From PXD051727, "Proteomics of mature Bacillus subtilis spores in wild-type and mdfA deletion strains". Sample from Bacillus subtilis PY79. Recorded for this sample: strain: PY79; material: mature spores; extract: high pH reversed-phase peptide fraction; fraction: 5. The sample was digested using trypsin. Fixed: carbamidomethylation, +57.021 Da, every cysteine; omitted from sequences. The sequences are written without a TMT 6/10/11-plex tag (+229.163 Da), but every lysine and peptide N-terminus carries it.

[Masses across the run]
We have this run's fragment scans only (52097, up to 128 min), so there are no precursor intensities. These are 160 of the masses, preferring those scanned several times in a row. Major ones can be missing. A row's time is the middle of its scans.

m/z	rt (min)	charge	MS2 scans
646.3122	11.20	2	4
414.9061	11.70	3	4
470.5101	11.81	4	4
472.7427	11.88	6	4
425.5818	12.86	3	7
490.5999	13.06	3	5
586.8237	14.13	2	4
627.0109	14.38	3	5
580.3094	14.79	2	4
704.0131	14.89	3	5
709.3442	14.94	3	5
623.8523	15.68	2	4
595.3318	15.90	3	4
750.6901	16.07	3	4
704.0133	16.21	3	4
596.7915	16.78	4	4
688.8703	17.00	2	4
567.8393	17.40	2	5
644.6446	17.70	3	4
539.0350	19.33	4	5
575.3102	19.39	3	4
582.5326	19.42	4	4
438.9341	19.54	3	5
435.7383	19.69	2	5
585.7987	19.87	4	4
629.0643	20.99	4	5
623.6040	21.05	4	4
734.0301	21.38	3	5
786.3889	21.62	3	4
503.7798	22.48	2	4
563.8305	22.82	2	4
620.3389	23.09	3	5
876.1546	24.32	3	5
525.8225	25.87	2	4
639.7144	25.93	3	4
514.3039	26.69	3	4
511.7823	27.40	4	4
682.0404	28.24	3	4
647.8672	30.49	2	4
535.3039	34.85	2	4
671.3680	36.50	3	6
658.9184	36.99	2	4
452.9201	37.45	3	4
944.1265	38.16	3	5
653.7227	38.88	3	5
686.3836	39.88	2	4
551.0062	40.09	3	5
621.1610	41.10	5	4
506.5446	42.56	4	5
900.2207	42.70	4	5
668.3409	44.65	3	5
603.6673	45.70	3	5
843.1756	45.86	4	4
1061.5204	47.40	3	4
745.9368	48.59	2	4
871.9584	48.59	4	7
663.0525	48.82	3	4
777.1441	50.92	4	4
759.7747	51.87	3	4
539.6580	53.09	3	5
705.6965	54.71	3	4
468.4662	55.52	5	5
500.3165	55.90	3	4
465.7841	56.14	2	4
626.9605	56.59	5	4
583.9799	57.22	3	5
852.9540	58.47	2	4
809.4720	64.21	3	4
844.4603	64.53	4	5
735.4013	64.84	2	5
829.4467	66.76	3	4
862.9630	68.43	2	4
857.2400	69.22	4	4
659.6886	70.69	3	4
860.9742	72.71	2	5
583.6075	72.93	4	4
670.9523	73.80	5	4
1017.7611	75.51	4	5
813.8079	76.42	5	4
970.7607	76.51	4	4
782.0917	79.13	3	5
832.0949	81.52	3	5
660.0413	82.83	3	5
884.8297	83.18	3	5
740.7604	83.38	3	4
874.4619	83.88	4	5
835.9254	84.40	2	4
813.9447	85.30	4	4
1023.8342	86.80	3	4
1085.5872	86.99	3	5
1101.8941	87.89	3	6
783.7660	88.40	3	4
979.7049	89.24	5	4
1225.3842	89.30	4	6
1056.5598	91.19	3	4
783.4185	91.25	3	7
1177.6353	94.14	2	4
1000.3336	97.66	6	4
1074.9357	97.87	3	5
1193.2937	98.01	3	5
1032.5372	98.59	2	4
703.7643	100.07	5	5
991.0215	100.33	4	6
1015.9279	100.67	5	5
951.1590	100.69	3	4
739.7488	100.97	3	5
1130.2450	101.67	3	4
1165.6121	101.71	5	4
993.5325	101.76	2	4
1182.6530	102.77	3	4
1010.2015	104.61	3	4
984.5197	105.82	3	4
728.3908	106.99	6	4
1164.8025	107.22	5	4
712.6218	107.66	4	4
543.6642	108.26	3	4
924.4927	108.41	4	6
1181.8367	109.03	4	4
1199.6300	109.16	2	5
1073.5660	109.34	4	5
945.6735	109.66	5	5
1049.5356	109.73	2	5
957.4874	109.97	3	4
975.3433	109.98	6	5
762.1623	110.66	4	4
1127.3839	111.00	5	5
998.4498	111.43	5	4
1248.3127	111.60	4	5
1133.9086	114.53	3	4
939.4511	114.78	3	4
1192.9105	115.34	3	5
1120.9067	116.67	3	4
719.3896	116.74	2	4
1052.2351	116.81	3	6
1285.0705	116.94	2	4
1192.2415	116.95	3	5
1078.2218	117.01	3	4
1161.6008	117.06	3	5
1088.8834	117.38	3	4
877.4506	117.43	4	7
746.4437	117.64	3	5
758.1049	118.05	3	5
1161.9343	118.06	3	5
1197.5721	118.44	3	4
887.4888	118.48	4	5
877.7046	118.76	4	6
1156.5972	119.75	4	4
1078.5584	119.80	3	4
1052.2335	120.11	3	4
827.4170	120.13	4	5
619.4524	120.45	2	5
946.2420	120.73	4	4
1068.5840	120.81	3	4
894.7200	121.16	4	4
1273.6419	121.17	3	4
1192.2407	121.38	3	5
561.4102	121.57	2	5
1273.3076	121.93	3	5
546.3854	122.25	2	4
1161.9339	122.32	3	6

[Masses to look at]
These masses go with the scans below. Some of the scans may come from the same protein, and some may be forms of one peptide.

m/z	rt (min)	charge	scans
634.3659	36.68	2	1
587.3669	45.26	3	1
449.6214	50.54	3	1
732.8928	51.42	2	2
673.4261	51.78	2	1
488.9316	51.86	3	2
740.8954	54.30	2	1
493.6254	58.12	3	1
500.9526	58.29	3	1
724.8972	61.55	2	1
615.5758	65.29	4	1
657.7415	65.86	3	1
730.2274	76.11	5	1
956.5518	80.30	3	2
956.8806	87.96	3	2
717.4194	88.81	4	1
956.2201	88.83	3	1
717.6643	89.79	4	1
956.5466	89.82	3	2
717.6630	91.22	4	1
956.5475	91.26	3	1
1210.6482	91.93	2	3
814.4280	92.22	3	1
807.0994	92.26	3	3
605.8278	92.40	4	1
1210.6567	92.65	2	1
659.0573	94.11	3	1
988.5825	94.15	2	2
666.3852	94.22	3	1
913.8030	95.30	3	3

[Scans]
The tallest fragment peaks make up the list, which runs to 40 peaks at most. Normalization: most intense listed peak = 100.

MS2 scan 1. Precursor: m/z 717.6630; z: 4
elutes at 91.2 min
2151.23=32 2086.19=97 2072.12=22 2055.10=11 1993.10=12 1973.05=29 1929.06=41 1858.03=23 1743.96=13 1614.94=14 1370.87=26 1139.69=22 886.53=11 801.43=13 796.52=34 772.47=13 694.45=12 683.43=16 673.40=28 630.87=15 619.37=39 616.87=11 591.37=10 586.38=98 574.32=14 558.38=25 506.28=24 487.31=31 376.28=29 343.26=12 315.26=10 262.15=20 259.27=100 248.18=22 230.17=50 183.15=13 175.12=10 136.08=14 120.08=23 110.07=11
Peptide: ISGVPIVN[Deamidated]NEEDQKLVGIITNR (0.65); alternatively ISGVPIVNN[Deamidated]EEDQKLVGIITNR (0.25); alternatively ISGVPIVNNEEDQKLVGIITNR via the M+1 peak (0.05)
Peak labels under the best match: 175.12 (y1) | 673.40 (y6) | 772.47 (y7) | 1370.87 (y10) | 1614.94 (y12) | 1858.03 (y14) | 1973.05 (y15) | 2072.12 (y16) | 343.26 (b1) | 487.31 (b3) | 586.38 (b4) | 683.43 (b5) | 796.52 (b6) | 2055.10 (y16-NH3) | 315.26 (a1) | 558.38 (a4) | 230.17 (whole tag)

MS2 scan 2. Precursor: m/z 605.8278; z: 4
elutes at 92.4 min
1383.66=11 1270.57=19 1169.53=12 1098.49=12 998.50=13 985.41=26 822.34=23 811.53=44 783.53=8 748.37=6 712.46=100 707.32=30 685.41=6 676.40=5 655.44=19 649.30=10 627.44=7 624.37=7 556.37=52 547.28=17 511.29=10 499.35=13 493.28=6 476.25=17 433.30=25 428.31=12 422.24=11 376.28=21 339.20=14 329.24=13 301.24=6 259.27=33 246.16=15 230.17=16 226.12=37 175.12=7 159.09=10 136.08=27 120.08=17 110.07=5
Peptide: VVAGVGVPQITAIYDCATEAR via the M+1 peak (0.99)
Peak labels: 175.12 (y1) | 246.16 (y2) | 476.25 (y4) | 547.28 (y5) | 707.32 (y6) | 822.34 (y7) | 985.41 (y8) | 1098.49 (y9) | 1169.53 (y10) | 1270.57 (y11) | 1383.66 (y12) | 329.24 (b1) | 428.31 (b2) | 499.35 (b3) | 556.37 (b4) | 655.44 (b5) | 712.46 (b6) | 811.53 (b7) | 301.24 (a1) | 627.44 (a5) | 783.53 (a7) | 226.12 (internal PQ) | 339.20 (internal PQI) | 511.29 (internal PQITA) | 624.37 (internal PQITAI) | 136.08 (immonium Y) | 230.17 (whole tag)

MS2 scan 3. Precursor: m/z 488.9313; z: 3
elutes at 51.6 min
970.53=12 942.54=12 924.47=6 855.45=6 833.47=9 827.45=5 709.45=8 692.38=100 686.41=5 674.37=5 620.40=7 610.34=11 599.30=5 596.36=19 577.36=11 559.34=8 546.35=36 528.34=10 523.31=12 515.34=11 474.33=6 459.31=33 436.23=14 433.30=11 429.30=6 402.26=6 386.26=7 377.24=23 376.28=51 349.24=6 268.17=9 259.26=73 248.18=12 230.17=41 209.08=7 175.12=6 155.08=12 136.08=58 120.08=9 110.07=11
Peptide: FISDYSM[Oxidation]K (0.99)
Peak labels: 376.28 (y1) | 523.31 (y2) | 610.34 (y3) | 377.24 (b1) | 577.36 (b3) | 692.38 (b4) | 855.45 (b5) | 459.31 (y2-CH4SO) | 546.35 (y3-CH4SO) | 559.34 (b3-H2O) | 674.37 (b4-H2O) | 924.47 (b6-H2O) | 349.24 (a1) | 827.45 (a5) | 120.08 (immonium F) | 136.08 (immonium Y) | 230.17 (whole tag)

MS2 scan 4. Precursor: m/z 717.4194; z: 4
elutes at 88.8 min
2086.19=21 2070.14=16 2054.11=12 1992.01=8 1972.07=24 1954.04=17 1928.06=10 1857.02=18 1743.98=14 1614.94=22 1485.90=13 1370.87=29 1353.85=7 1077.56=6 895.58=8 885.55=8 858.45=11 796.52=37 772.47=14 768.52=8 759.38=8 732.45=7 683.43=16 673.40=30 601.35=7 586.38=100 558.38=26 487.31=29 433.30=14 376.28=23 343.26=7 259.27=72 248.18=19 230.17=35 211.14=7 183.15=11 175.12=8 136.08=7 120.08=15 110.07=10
Peptide: ISGVPIVNNEEDQKLVGIITNR (0.90)
Peak labels: 175.12 (y1) | 673.40 (y6) | 772.47 (y7) | 885.55 (y8) | 1370.87 (y10) | 1485.90 (y11) | 1614.94 (y12) | 1743.98 (y13) | 1972.07 (y15) | 343.26 (b1) | 487.31 (b3) | 586.38 (b4) | 683.43 (b5) | 796.52 (b6) | 895.58 (b7) | 1353.85 (y10-NH3) | 2054.11 (y16-NH3) | 558.38 (a4) | 768.52 (a6) | 183.15 (internal PI-CO) | 211.14 (internal PI) | 601.35 (internal DQK) | 230.17 (whole tag)

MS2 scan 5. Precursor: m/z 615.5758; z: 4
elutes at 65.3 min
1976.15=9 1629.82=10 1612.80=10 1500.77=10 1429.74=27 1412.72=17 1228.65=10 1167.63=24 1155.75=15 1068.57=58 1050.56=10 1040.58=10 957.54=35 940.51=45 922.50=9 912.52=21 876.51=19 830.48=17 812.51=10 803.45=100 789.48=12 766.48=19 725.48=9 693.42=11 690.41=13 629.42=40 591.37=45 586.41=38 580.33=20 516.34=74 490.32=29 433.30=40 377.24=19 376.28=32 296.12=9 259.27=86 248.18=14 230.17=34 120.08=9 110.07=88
Peptide: FLTPDHQVFDAEHLM[Oxidation]GK (0.99)
Peak labels: 376.28 (y1) | 433.30 (y2) | 580.33 (y3) | 693.42 (y4) | 830.48 (y5) | 377.24 (b1) | 490.32 (b2) | 591.37 (b3) | 803.45 (b5) | 940.51 (b6) | 1068.57 (b7) | 1167.63 (b8) | 1429.74 (b10) | 1500.77 (b11) | 1629.82 (b12) | 516.34 (y3-CH4SO) | 629.42 (y4-CH4SO) | 766.48 (y5-CH4SO) | 1228.65 (y9-CH4SO) | 922.50 (b6-H2O) | 1050.56 (b7-H2O) | 1412.72 (b10-NH3) | 1612.80 (b12-NH3) | 912.52 (a6) | 1040.58 (a7) | 110.07 (immonium H) | 120.08 (immonium F) | 230.17 (whole tag)

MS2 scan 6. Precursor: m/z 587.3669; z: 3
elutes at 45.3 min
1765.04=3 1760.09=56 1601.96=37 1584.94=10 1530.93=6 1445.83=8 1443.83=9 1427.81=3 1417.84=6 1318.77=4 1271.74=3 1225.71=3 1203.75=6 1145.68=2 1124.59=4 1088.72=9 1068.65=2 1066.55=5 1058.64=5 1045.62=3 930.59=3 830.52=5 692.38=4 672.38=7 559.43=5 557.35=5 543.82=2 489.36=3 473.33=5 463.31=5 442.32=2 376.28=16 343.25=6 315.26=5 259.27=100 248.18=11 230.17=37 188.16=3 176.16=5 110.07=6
Peptide: LVDDQNKLK (0.99)
Peak labels: 376.28 (y1) | 489.36 (y2) | 1088.72 (y5) | 1203.75 (y6) | 1318.77 (y7) | 1417.84 (y8) | 343.25 (b1) | 442.32 (b2) | 557.35 (b3) | 672.38 (b4) | 1271.74 (b7) | 315.26 (a1) | 1760.09 (precursor) | 230.17 (whole tag)

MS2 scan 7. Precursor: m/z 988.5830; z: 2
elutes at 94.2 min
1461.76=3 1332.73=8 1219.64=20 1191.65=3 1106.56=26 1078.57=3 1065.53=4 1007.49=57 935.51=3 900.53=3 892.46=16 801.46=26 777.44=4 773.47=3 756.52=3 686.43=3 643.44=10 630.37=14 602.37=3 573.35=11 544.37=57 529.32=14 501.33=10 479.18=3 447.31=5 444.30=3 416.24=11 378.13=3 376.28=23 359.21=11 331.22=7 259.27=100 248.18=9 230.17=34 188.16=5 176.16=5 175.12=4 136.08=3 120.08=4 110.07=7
Peptide: EGLTFDDVLLVPAK via the M+1 peak (0.99)
Peak labels: 376.28 (y1) | 447.31 (y2) | 544.37 (y3) | 643.44 (y4) | 756.52 (y5) | 359.21 (b1) | 416.24 (b2) | 529.32 (b3) | 630.37 (b4) | 777.44 (b5) | 892.46 (b6) | 1007.49 (b7) | 1106.56 (b8) | 1219.64 (b9) | 1332.73 (b10) | 331.22 (a1) | 501.33 (a3) | 602.37 (a4) | 1078.57 (a8) | 1191.65 (a9) | 378.13 (internal FDD) | 479.18 (internal TFDD) | 120.08 (immonium F) | 230.17 (whole tag)

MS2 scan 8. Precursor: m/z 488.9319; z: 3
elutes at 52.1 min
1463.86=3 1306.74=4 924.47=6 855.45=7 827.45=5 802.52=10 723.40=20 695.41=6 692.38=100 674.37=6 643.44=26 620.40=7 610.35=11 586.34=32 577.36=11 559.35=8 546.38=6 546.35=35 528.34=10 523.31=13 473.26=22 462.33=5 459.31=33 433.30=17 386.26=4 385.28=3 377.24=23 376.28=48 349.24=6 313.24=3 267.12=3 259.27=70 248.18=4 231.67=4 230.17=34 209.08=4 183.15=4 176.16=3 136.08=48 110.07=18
The same precursor as scan 3. The peaks in common include scan 3's b1, b3, b4, b5, y1, y2 and y3.
Peptide: FISDYSM[Oxidation]K (0.99)
Peak labels: 376.28 (y1) | 523.31 (y2) | 610.35 (y3) | 377.24 (b1) | 577.36 (b3) | 692.38 (b4) | 855.45 (b5) | 459.31 (y2-CH4SO) | 546.35 (y3-CH4SO) | 559.35 (b3-H2O) | 674.37 (b4-H2O) | 924.47 (b6-H2O) | 349.24 (a1) | 462.33 (a2) | 827.45 (a5) | 136.08 (immonium Y) | 230.17 (whole tag)

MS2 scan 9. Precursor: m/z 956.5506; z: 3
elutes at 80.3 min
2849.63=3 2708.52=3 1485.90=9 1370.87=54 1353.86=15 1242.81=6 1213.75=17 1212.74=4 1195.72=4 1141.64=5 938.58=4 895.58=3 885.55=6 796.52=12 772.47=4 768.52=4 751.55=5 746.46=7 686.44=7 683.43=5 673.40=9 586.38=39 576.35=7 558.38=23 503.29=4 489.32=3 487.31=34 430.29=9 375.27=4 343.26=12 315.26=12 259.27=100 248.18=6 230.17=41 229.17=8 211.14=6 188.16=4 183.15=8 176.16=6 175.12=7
Peptide: ISGVPIVNNEEDQKLVGIITNR via the M+1 peak (0.50); alternatively ISGVPIVNN[Deamidated]EEDQKLVGIITNR (0.20); alternatively ISGVPIVN[Deamidated]NEEDQKLVGIITNR (0.15)
Peak labels under the best match: 175.12 (y1) | 503.29 (y4) | 673.40 (y6) | 772.47 (y7) | 885.55 (y8) | 1242.81 (y9) | 1370.87 (y10) | 1485.90 (y11) | 343.26 (b1) | 430.29 (b2) | 487.31 (b3) | 586.38 (b4) | 683.43 (b5) | 796.52 (b6) | 895.58 (b7) | 1353.86 (y10-NH3) | 315.26 (a1) | 558.38 (a4) | 768.52 (a6) | 183.15 (internal PI-CO) | 211.14 (internal PI) | 230.17 (whole tag)

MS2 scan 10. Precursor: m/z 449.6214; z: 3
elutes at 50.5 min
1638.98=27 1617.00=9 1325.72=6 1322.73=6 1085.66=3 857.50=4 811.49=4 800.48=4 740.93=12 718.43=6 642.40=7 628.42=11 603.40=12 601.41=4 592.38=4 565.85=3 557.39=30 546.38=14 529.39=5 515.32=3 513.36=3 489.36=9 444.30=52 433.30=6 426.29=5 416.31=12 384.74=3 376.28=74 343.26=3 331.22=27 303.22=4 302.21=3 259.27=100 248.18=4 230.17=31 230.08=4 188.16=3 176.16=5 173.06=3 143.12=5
Peptide: TIIADGGIK via the M+1 peak (0.99)
Peak labels: 376.28 (y1) | 489.36 (y2) | 546.38 (y3) | 603.40 (y4) | 718.43 (y5) | 331.22 (b1) | 444.30 (b2) | 557.39 (b3) | 628.42 (b4) | 800.48 (b6) | 857.50 (b7) | 426.29 (b2-H2O) | 303.22 (a1) | 416.31 (a2) | 529.39 (a3) | 173.06 (internal DG) | 230.08 (internal DGG) | 230.17 (whole tag)

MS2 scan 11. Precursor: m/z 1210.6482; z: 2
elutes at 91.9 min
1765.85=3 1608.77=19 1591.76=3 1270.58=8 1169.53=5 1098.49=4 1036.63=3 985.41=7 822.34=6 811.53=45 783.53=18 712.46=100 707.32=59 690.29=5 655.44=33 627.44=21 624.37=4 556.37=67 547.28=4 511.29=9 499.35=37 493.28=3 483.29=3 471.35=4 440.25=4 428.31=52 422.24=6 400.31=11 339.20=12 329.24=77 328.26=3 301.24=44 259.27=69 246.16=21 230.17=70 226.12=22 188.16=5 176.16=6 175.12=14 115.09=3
Peptide: VVAGVGVPQITAIYDCATEAR via the M+1 peak (0.99)
Peak labels: 175.12 (y1) | 246.16 (y2) | 547.28 (y5) | 707.32 (y6) | 822.34 (y7) | 985.41 (y8) | 1098.49 (y9) | 1169.53 (y10) | 1270.58 (y11) | 1608.77 (y14) | 329.24 (b1) | 428.31 (b2) | 499.35 (b3) | 556.37 (b4) | 655.44 (b5) | 712.46 (b6) | 811.53 (b7) | 1036.63 (b9) | 690.29 (y6-NH3) | 301.24 (a1) | 400.31 (a2) | 471.35 (a3) | 627.44 (a5) | 783.53 (a7) | 226.12 (internal PQ) | 339.20 (internal PQI) | 440.25 (internal PQIT) | 511.29 (internal PQITA) | 624.37 (internal PQITAI) | 230.17 (whole tag)

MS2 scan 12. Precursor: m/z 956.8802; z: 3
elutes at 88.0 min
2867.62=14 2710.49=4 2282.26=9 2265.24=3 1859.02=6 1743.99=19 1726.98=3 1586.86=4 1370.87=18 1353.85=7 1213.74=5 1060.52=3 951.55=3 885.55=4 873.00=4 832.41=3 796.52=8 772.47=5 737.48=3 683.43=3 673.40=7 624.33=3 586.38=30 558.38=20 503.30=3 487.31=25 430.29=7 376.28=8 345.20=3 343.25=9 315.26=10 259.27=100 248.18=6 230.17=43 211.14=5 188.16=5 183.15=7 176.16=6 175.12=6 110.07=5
Peptide: ISGVPIVN[Deamidated]NEEDQKLVGIITNR via the M+1 peak (0.70); alternatively ISGVPIVN[Deamidated]N[Deamidated]EEDQKLVGIITNR (0.15)
Peak labels under the best match: 175.12 (y1) | 503.30 (y4) | 673.40 (y6) | 772.47 (y7) | 885.55 (y8) | 1370.87 (y10) | 1743.99 (y13) | 2282.26 (y18) | 343.25 (b1) | 430.29 (b2) | 487.31 (b3) | 586.38 (b4) | 683.43 (b5) | 796.52 (b6) | 1353.85 (y10-NH3) | 2265.24 (y18-NH3) | 315.26 (a1) | 558.38 (a4) | 2867.62 (precursor) | 183.15 (internal PI-CO) | 211.14 (internal PI) | 230.17 (whole tag)

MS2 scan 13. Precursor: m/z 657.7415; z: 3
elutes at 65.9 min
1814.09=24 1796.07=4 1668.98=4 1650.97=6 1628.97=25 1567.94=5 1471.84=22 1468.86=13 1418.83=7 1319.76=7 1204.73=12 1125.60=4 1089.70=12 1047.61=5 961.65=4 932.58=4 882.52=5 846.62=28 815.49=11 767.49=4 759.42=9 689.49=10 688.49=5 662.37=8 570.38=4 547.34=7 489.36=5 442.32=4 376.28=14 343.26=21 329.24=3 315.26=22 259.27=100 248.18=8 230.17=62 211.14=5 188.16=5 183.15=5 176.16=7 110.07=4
Against scan 6, the neutral mass is about 211.12 Da heavier. Shared peaks include that scan's b1, y1 and y2. Shifted by that mass: that scan's y8 to 1628.97 (y10 here).
Peptide: LPLVDDQN[Deamidated]KLK (0.98)
Peak labels: 376.28 (y1) | 489.36 (y2) | 846.62 (y3) | 961.65 (y4) | 1089.70 (y5) | 1204.73 (y6) | 1319.76 (y7) | 1418.83 (y8) | 1628.97 (y10) | 343.26 (b1) | 767.49 (b5) | 882.52 (b6) | 1125.60 (b8) | 315.26 (a1) | 230.17 (whole tag)

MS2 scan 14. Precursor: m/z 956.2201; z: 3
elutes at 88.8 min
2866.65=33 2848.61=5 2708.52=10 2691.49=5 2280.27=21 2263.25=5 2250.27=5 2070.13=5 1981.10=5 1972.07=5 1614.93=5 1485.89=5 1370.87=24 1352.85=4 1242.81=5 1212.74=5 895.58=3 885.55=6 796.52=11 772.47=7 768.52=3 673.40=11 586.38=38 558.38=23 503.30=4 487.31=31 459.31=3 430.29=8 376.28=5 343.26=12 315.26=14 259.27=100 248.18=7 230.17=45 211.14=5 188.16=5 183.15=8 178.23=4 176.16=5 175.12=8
The same neutral mass as scan 4, at another charge and at about the same time. Shared peaks include that scan's y1, y6, y7, y8, y10, y11, y12 and y15.
Peptide: ISGVPIVNNEEDQKLVGIITNR (0.99)
Peak labels: 175.12 (y1) | 503.30 (y4) | 673.40 (y6) | 772.47 (y7) | 885.55 (y8) | 1242.81 (y9) | 1370.87 (y10) | 1485.89 (y11) | 1614.93 (y12) | 1972.07 (y15) | 343.26 (b1) | 430.29 (b2) | 487.31 (b3) | 586.38 (b4) | 796.52 (b6) | 895.58 (b7) | 2263.25 (y18-H2O) | 315.26 (a1) | 459.31 (a3) | 558.38 (a4) | 768.52 (a6) | 2866.65 (precursor) | 183.15 (internal PI-CO) | 211.14 (internal PI) | 230.17 (whole tag)

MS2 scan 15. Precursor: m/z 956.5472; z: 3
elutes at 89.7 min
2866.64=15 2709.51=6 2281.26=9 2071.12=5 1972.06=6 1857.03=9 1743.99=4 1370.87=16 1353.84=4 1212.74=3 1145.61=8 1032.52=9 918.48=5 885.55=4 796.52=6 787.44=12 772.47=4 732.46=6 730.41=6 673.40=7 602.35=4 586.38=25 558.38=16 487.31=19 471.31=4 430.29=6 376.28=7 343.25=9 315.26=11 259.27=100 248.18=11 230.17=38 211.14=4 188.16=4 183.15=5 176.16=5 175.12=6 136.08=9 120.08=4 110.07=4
Peptide: ISGVPIVNNEEDQKLVGIITNR via the M+1 peak (0.60); alternatively ISGVPIVNN[Deamidated]EEDQKLVGIITNR (0.20); alternatively ISGVPIVN[Deamidated]NEEDQKLVGIITNR (0.10)
Peak labels under the best match: 175.12 (y1) | 673.40 (y6) | 772.47 (y7) | 885.55 (y8) | 1370.87 (y10) | 1743.99 (y13) | 1972.06 (y15) | 2281.26 (y18) | 343.25 (b1) | 430.29 (b2) | 487.31 (b3) | 586.38 (b4) | 796.52 (b6) | 1353.84 (y10-NH3) | 315.26 (a1) | 558.38 (a4) | 2866.64 (precursor) | 230.17 (whole tag)

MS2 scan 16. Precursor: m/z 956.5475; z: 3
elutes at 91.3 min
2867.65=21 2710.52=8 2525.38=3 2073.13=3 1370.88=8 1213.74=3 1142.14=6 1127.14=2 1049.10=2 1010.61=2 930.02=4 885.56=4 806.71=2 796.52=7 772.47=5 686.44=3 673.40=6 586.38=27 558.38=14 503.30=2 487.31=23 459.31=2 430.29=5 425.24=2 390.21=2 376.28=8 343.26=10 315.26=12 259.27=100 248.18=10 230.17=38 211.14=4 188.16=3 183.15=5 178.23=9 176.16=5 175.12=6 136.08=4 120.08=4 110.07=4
Compared with scan 4, the neutral mass is about 0.97 Da heavier. Recurring here: that scan's b3, b4, b6, y1, y6, y7, y8 and y10.
Peptide: ISGVPIVN[Deamidated]NEEDQKLVGIITNR (0.90); alternatively ISGVPIVNN[Deamidated]EEDQKLVGIITNR (0.10)
Peak labels under the best match: 175.12 (y1) | 390.21 (y3) | 503.30 (y4) | 673.40 (y6) | 772.47 (y7) | 885.56 (y8) | 1370.88 (y10) | 2525.38 (y21) | 343.26 (b1) | 430.29 (b2) | 487.31 (b3) | 586.38 (b4) | 796.52 (b6) | 1010.61 (b8) | 315.26 (a1) | 459.31 (a3) | 558.38 (a4) | 2867.65 (precursor) | 425.24 (internal PIVN[Deamidated]) | 230.17 (whole tag)

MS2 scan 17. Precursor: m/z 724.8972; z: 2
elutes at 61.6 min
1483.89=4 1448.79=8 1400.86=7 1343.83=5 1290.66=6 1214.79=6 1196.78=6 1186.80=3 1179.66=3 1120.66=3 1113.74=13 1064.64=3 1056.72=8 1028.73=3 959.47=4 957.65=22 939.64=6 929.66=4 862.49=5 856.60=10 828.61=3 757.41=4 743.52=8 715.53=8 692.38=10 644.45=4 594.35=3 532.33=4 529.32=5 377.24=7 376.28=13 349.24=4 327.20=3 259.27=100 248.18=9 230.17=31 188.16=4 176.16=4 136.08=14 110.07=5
Against scan 3, this peptide measures about 15.99 Da lighter. Recurring here: that scan's b1, b4 and y1. Shifted by that mass: scan 3's y3 to 594.35.
Peptide: FISDYSMK (0.99)
Peak labels: 376.28 (y1) | 594.35 (y3) | 757.41 (y4) | 959.47 (y6) | 377.24 (b1) | 692.38 (b4) | 349.24 (a1) | 1448.79 (precursor) | 136.08 (immonium Y) | 230.17 (whole tag)
Likely also present: KGVLTVGTEGTYEPFTYHDKDTDK (5+, m/z 724.39): 644.45 (b2) | 743.52 (b3) | 856.60 (b4) | 957.65 (b5) | 1056.72 (b6) | 1064.64 (y5) | 1113.74 (b7) | 1179.66 (y6) | 1214.79 (b8) | 1343.83 (b9) | 1400.86 (b10)

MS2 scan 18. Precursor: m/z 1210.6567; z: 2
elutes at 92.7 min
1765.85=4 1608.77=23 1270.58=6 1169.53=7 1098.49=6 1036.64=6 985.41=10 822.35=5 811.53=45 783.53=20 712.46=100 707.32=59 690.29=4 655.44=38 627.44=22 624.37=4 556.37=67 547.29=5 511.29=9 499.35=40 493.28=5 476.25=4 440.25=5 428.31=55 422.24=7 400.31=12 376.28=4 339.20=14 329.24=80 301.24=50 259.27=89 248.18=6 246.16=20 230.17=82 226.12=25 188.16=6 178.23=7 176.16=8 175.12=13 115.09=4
Peptide: VVAGVGVPQITAIYDCATEAR via the M+1 peak (0.90)
Peak labels: 175.12 (y1) | 246.16 (y2) | 476.25 (y4) | 547.29 (y5) | 707.32 (y6) | 822.35 (y7) | 985.41 (y8) | 1098.49 (y9) | 1169.53 (y10) | 1270.58 (y11) | 1608.77 (y14) | 329.24 (b1) | 428.31 (b2) | 499.35 (b3) | 556.37 (b4) | 655.44 (b5) | 712.46 (b6) | 811.53 (b7) | 1036.64 (b9) | 690.29 (y6-NH3) | 301.24 (a1) | 400.31 (a2) | 627.44 (a5) | 783.53 (a7) | 226.12 (internal PQ) | 339.20 (internal PQI) | 440.25 (internal PQIT) | 511.29 (internal PQITA) | 624.37 (internal PQITAI) | 230.17 (whole tag)

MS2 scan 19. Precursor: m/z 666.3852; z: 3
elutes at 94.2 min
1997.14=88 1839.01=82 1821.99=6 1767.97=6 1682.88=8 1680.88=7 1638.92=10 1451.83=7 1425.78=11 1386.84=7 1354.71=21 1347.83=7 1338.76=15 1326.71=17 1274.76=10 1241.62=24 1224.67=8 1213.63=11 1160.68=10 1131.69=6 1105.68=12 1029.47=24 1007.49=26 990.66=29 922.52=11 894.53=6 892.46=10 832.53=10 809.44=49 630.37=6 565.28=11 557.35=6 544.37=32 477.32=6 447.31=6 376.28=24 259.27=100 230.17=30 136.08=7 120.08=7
Peptide: EGLTFDDVLLVPAK with a sodium ion in place of a proton (+21.982 Da) (unlocalised) (0.90)
Peak labels: 376.28 (y1) | 447.31 (y2) | 544.37 (y3) | 1105.68 (y8) | 1638.92 (y13) | 630.37 (b4) | 892.46 (b6) | 1029.47 (b7) | 1241.62 (b9) | 1354.71 (b10) | 1213.63 (a9) | 1326.71 (a10) | 1997.14 (precursor) | 120.08 (immonium F) | 230.17 (whole tag)

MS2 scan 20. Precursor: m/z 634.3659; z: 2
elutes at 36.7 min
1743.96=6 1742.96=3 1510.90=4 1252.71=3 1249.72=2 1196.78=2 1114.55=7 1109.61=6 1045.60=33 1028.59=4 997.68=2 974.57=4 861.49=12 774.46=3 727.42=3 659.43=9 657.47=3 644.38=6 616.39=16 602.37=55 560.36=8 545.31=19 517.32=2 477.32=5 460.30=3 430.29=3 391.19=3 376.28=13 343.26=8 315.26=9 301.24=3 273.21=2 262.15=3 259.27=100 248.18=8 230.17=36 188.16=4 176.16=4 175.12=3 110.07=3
Peptide: ISDVM[Oxidation]TK (0.90)
Peak labels: 376.28 (y1) | 477.32 (y2) | 343.26 (b1) | 430.29 (b2) | 545.31 (b3) | 644.38 (b4) | 460.30 (y2-NH3) | 560.36 (y3-CH4SO) | 659.43 (y4-CH4SO) | 774.46 (y5-CH4SO) | 861.49 (y6-CH4SO) | 727.42 (b5-CH4SO) | 315.26 (a1) | 517.32 (a3) | 616.39 (a4) | 602.37 (precursor-CH4SO^2) | 230.17 (whole tag)

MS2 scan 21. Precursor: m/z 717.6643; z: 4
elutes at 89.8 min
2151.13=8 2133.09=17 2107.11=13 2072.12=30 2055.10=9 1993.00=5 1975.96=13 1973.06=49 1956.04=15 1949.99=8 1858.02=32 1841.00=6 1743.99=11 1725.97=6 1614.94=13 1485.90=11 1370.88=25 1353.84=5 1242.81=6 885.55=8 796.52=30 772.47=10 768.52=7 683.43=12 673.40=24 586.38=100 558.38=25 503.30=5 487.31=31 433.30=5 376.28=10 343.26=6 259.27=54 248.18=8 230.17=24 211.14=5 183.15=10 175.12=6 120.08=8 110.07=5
Peptide: ISGVPIVN[Deamidated]NEEDQKLVGIITNR (0.40); alternatively ISGVPIVNNEEDQKLVGIITNR via the M+1 peak (0.30); alternatively ISGVPIVNN[Deamidated]EEDQKLVGIITNR (0.20)
Peak labels under the best match: 175.12 (y1) | 503.30 (y4) | 673.40 (y6) | 772.47 (y7) | 885.55 (y8) | 1242.81 (y9) | 1370.88 (y10) | 1485.90 (y11) | 1614.94 (y12) | 1743.99 (y13) | 1858.02 (y14) | 1973.06 (y15) | 2072.12 (y16) | 343.26 (b1) | 487.31 (b3) | 586.38 (b4) | 683.43 (b5) | 796.52 (b6) | 1353.84 (y10-NH3) | 1725.97 (y13-H2O) | 1841.00 (y14-NH3) | 1956.04 (y15-NH3) | 2055.10 (y16-NH3) | 558.38 (a4) | 768.52 (a6) | 183.15 (internal PI-CO) | 211.14 (internal PI) | 230.17 (whole tag)

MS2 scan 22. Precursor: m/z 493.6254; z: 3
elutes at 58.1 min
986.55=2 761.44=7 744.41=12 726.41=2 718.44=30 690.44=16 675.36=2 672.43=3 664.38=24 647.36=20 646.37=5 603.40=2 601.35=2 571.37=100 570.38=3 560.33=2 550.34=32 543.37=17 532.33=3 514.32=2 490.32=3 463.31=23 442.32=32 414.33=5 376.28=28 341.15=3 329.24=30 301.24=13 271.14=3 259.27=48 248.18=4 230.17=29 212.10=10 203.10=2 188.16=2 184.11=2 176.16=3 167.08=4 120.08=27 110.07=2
Peptide: VIEFPNSSK (0.99)
Peak labels: 376.28 (y1) | 463.31 (y2) | 550.34 (y3) | 664.38 (y4) | 761.44 (y5) | 329.24 (b1) | 442.32 (b2) | 571.37 (b3) | 718.44 (b4) | 532.33 (y3-H2O) | 646.37 (y4-H2O) | 647.36 (y4-NH3) | 744.41 (y5-NH3) | 301.24 (a1) | 414.33 (a2) | 543.37 (a3) | 690.44 (a4) | 184.11 (internal PN-CO) | 212.10 (internal PN) | 120.08 (immonium F) | 230.17 (whole tag)

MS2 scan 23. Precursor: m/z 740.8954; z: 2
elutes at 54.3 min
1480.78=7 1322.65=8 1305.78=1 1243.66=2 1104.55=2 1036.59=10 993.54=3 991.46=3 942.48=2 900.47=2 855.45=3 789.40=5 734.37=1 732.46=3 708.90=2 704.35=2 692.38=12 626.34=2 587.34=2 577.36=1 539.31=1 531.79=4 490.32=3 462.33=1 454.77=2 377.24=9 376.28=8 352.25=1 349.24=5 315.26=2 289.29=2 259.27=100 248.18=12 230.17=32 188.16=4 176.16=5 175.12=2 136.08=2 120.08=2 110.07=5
Compared with scan 17, the neutral mass is about 32.00 Da heavier. The peaks in common include scan 17's b1, b4 and y1. Shifted by that mass: scan 17's y3 to 626.34, y4 to 789.40, y6 to 991.46.
Peptide: FISDYSM[Dioxidation]K (0.90)
Peak labels: 376.28 (y1) | 539.31 (y2) | 626.34 (y3) | 789.40 (y4) | 991.46 (y6) | 1104.55 (y7) | 377.24 (b1) | 490.32 (b2) | 577.36 (b3) | 692.38 (b4) | 855.45 (b5) | 942.48 (b6) | 349.24 (a1) | 462.33 (a2) | 1480.78 (precursor) | 120.08 (immonium F) | 136.08 (immonium Y) | 230.17 (whole tag)

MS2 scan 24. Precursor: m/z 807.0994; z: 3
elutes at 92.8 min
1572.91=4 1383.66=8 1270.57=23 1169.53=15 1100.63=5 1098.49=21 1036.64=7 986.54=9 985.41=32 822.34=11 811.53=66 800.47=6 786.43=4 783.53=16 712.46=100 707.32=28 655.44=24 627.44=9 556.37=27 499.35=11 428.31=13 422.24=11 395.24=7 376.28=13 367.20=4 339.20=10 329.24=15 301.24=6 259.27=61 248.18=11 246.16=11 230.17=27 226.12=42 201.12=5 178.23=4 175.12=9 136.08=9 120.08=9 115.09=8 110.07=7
Peptide: VVAGVGVPQITAIYDCATEAR (0.99)
Peak labels: 175.12 (y1) | 246.16 (y2) | 707.32 (y6) | 822.34 (y7) | 985.41 (y8) | 1098.49 (y9) | 1169.53 (y10) | 1270.57 (y11) | 1383.66 (y12) | 329.24 (b1) | 428.31 (b2) | 499.35 (b3) | 556.37 (b4) | 655.44 (b5) | 712.46 (b6) | 811.53 (b7) | 1036.64 (b9) | 301.24 (a1) | 627.44 (a5) | 783.53 (a7) | 226.12 (internal PQ) | 339.20 (internal PQI) | 136.08 (immonium Y) | 230.17 (whole tag)

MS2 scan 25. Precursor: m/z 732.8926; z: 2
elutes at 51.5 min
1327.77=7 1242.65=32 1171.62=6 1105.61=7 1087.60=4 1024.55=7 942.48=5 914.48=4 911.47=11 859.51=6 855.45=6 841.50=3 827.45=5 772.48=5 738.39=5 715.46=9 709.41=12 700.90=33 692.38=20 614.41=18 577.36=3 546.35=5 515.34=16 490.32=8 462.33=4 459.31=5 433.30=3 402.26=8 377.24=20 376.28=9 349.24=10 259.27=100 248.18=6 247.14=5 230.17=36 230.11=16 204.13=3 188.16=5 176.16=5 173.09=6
Same neutral mass as scan 3, at another charge and at about the same time. The peaks in common include that scan's b1, b3, b4, b5 and y1.
Peptide: FISDYSM[Oxidation]K (0.99)
Peak labels: 376.28 (y1) | 377.24 (b1) | 490.32 (b2) | 577.36 (b3) | 692.38 (b4) | 855.45 (b5) | 942.48 (b6) | 459.31 (y2-CH4SO) | 546.35 (y3-CH4SO) | 709.41 (y4-CH4SO) | 911.47 (y6-CH4SO) | 1024.55 (y7-CH4SO) | 349.24 (a1) | 462.33 (a2) | 827.45 (a5) | 914.48 (a6) | 700.90 (precursor-CH4SO^2) | 230.17 (whole tag)

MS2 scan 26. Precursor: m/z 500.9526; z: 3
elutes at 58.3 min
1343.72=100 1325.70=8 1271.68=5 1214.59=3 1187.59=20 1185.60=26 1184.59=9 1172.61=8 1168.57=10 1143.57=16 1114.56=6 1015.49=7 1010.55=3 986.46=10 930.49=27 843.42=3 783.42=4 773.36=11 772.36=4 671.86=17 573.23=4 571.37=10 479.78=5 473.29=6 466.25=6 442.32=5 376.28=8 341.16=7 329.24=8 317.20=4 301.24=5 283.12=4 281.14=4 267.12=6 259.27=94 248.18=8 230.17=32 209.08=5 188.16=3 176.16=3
Peptide: no reliable match

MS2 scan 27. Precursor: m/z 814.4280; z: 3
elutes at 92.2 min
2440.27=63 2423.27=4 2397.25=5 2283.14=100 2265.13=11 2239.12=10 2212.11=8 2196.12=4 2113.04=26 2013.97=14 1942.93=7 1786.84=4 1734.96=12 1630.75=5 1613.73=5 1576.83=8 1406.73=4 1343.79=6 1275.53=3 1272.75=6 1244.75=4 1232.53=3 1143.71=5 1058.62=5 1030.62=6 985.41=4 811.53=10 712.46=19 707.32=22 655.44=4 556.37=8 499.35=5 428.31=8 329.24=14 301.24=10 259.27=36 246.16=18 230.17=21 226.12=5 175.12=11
Peptide: not identified

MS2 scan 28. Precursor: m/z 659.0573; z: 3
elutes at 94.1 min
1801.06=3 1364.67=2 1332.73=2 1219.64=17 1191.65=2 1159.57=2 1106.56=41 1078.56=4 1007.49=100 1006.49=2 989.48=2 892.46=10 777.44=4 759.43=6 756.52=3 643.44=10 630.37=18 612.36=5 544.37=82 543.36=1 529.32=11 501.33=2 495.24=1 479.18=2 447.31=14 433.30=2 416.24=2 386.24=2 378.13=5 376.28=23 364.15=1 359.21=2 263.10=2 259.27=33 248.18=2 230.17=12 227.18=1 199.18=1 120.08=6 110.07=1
Relative to scan 19, the neutral mass is about 21.98 Da lighter. Recurring here: scan 19's b4, b6, y1, y2 and y3. Moved by the same mass: scan 19's b7 to 1007.49, b9 to 1219.64, b10 to 1332.73.
Peptide: EGLTFDDVLLVPAK (0.99)
Peak labels: 376.28 (y1) | 447.31 (y2) | 544.37 (y3) | 643.44 (y4) | 756.52 (y5) | 359.21 (b1) | 416.24 (b2) | 529.32 (b3) | 630.37 (b4) | 777.44 (b5) | 892.46 (b6) | 1007.49 (b7) | 1106.56 (b8) | 1219.64 (b9) | 1332.73 (b10) | 612.36 (b4-H2O) | 759.43 (b5-H2O) | 989.48 (b7-H2O) | 501.33 (a3) | 1078.56 (a8) | 1191.65 (a9) | 199.18 (internal LL-CO) | 227.18 (internal LL) | 263.10 (internal FD) | 364.15 (internal TFD) | 378.13 (internal FDD) | 479.18 (internal TFDD) | 120.08 (immonium F) | 230.17 (whole tag)

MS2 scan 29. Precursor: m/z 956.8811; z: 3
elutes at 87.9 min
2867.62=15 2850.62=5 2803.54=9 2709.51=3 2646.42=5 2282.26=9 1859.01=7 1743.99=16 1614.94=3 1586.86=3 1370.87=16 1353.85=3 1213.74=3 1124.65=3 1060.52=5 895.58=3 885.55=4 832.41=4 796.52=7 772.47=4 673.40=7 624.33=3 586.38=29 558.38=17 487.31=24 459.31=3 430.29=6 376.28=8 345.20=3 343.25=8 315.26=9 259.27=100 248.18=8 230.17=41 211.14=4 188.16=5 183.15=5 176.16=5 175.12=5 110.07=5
Peptide: ISGVPIVNN[Deamidated]EEDQKLVGIITNR via the M+1 peak (0.90)
Peak labels: 175.12 (y1) | 673.40 (y6) | 772.47 (y7) | 885.55 (y8) | 1370.87 (y10) | 1614.94 (y12) | 1743.99 (y13) | 1859.01 (y14) | 2282.26 (y18) | 343.25 (b1) | 430.29 (b2) | 487.31 (b3) | 586.38 (b4) | 796.52 (b6) | 895.58 (b7) | 1124.65 (b9) | 1353.85 (y10-NH3) | 315.26 (a1) | 459.31 (a3) | 558.38 (a4) | 2867.62 (precursor) | 230.17 (whole tag)

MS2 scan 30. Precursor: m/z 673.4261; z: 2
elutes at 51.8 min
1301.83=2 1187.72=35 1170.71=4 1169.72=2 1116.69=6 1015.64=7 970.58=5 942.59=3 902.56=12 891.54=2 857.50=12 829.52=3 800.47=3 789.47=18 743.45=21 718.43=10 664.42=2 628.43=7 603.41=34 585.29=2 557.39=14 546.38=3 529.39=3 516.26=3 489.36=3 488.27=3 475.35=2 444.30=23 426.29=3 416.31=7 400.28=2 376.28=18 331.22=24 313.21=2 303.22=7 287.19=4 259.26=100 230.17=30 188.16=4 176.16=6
Peptide: TIIADGGIK (0.99)
Peak labels: 376.28 (y1) | 489.36 (y2) | 546.38 (y3) | 603.41 (y4) | 718.43 (y5) | 789.47 (y6) | 902.56 (y7) | 1015.64 (y8) | 331.22 (b1) | 444.30 (b2) | 557.39 (b3) | 628.43 (b4) | 743.45 (b5) | 800.47 (b6) | 857.50 (b7) | 970.58 (b8) | 426.29 (b2-H2O) | 303.22 (a1) | 416.31 (a2) | 529.39 (a3) | 942.59 (a8) | 664.42 (precursor-H2O^2) | 230.17 (whole tag)

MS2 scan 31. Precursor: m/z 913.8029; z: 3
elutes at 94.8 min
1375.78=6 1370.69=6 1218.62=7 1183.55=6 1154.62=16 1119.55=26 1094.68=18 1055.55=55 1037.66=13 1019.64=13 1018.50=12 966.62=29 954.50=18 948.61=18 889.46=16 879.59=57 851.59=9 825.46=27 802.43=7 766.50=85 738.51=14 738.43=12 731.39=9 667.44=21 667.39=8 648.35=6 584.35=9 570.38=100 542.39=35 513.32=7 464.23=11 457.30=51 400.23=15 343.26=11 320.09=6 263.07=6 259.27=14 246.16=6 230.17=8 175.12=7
Peptide: LNIPVISAGMDTVTESAM[Dioxidation]AIAM[Oxidation]AR (0.80); alternatively LNIPVISAGM[Oxidation]DTVTESAM[Dioxidation]AIAMAR (0.05)
Peak labels under the best match: 175.12 (y1) | 246.16 (y2) | 464.23 (y4) | 648.35 (y6) | 343.26 (b1) | 457.30 (b2) | 570.38 (b3) | 667.44 (b4) | 766.50 (b5) | 879.59 (b6) | 966.62 (b7) | 1037.66 (b8) | 1094.68 (b9) | 400.23 (y4-CH4SO) | 513.32 (y5-CH4SO) | 584.35 (y6-CH4SO) | 948.61 (b7-H2O) | 1019.64 (b8-H2O) | 542.39 (a3) | 738.51 (a5) | 851.59 (a6) | 230.17 (whole tag)

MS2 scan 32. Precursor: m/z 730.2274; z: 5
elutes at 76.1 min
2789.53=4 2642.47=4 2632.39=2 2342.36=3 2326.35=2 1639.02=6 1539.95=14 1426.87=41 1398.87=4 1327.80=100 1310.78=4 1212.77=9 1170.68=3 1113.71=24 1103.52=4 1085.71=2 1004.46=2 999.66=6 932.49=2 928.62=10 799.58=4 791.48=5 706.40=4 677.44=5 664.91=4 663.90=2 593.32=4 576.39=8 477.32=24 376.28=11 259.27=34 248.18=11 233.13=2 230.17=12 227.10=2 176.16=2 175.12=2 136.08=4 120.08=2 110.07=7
Peptide: KLVEANVDVIVIDTAHGHSQGVLNTVTK via the M+2 peak (0.99)
Peak labels: 376.28 (y1) | 477.32 (y2) | 576.39 (y3) | 677.44 (y4) | 791.48 (y5) | 799.58 (b3) | 928.62 (b4) | 999.66 (b5) | 1113.71 (b6) | 1212.77 (b7) | 1327.80 (b8) | 1426.87 (b9) | 1539.95 (b10) | 1639.02 (b11) | 2642.47 (b21) | 1310.78 (b8-NH3) | 1085.71 (a6) | 1398.87 (a9) | 110.07 (immonium H) | 230.17 (whole tag)

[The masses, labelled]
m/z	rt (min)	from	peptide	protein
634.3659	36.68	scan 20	ISDVM[Oxidation]TK	guaB
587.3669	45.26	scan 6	LVDDQNKLK	guaB
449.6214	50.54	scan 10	TIIADGGIK via the M+1 peak	guaB
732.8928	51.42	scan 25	FISDYSM[Oxidation]K	guaB
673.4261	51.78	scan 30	TIIADGGIK	guaB
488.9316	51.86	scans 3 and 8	FISDYSM[Oxidation]K	guaB
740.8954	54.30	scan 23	FISDYSM[Dioxidation]K	guaB
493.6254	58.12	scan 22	VIEFPNSSK	guaB
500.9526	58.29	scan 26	unknown	-
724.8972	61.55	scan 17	FISDYSMK	guaB
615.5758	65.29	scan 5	FLTPDHQVFDAEHLM[Oxidation]GK	guaB
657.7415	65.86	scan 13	LPLVDDQN[Deamidated]KLK	guaB
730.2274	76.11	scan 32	KLVEANVDVIVIDTAHGHSQGVLNTVTK via the M+2 peak	guaB
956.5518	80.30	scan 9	ISGVPIVNNEEDQKLVGIITNR via the M+1 peak (modification uncertain)	guaB
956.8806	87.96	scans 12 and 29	ISGVPIVNN[Deamidated]EEDQKLVGIITNR via the M+1 peak	guaB
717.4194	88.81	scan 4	ISGVPIVNNEEDQKLVGIITNR	guaB
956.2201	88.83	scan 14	ISGVPIVNNEEDQKLVGIITNR	guaB
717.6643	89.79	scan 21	ISGVPIVN[Deamidated]NEEDQKLVGIITNR (uncertain)	guaB
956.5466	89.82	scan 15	ISGVPIVNNEEDQKLVGIITNR via the M+1 peak (modification uncertain)	guaB
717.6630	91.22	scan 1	ISGVPIVN[Deamidated]NEEDQKLVGIITNR (modification uncertain)	guaB
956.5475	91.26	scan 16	ISGVPIVN[Deamidated]NEEDQKLVGIITNR (site uncertain)	guaB
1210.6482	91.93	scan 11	VVAGVGVPQITAIYDCATEAR via the M+1 peak	guaB
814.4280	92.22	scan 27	unknown	-
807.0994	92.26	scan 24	VVAGVGVPQITAIYDCATEAR	guaB
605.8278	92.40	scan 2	VVAGVGVPQITAIYDCATEAR via the M+1 peak	guaB
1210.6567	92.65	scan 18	VVAGVGVPQITAIYDCATEAR via the M+1 peak	guaB
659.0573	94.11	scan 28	EGLTFDDVLLVPAK	guaB
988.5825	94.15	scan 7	EGLTFDDVLLVPAK via the M+1 peak	guaB
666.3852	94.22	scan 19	EGLTFDDVLLVPAK plus a sodium ion in place of a proton (+21.982 Da), site not determined	guaB
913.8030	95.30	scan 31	LNIPVISAGMDTVTESAM[Dioxidation]AIAM[Oxidation]AR (site uncertain)	guaB

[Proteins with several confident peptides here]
- Scans 1, 2, 3, 4, 5, 6, 7, 8, 9, 10, 11, 12, 13, 14, 15, 16, 17, 18, 19, 20, 21, 22, 23, 24, 25, 28, 29, 30, 31 and 32: 12 peptides of Inosine-5'-monophosphate dehydrogenase (guaB, P21879). These scans cover residues 9-22, 42-65, 101-117, 120-141, 145-159, 186-196, 207-215, 239-266, 312-332 and 337-345 of its 488 residues.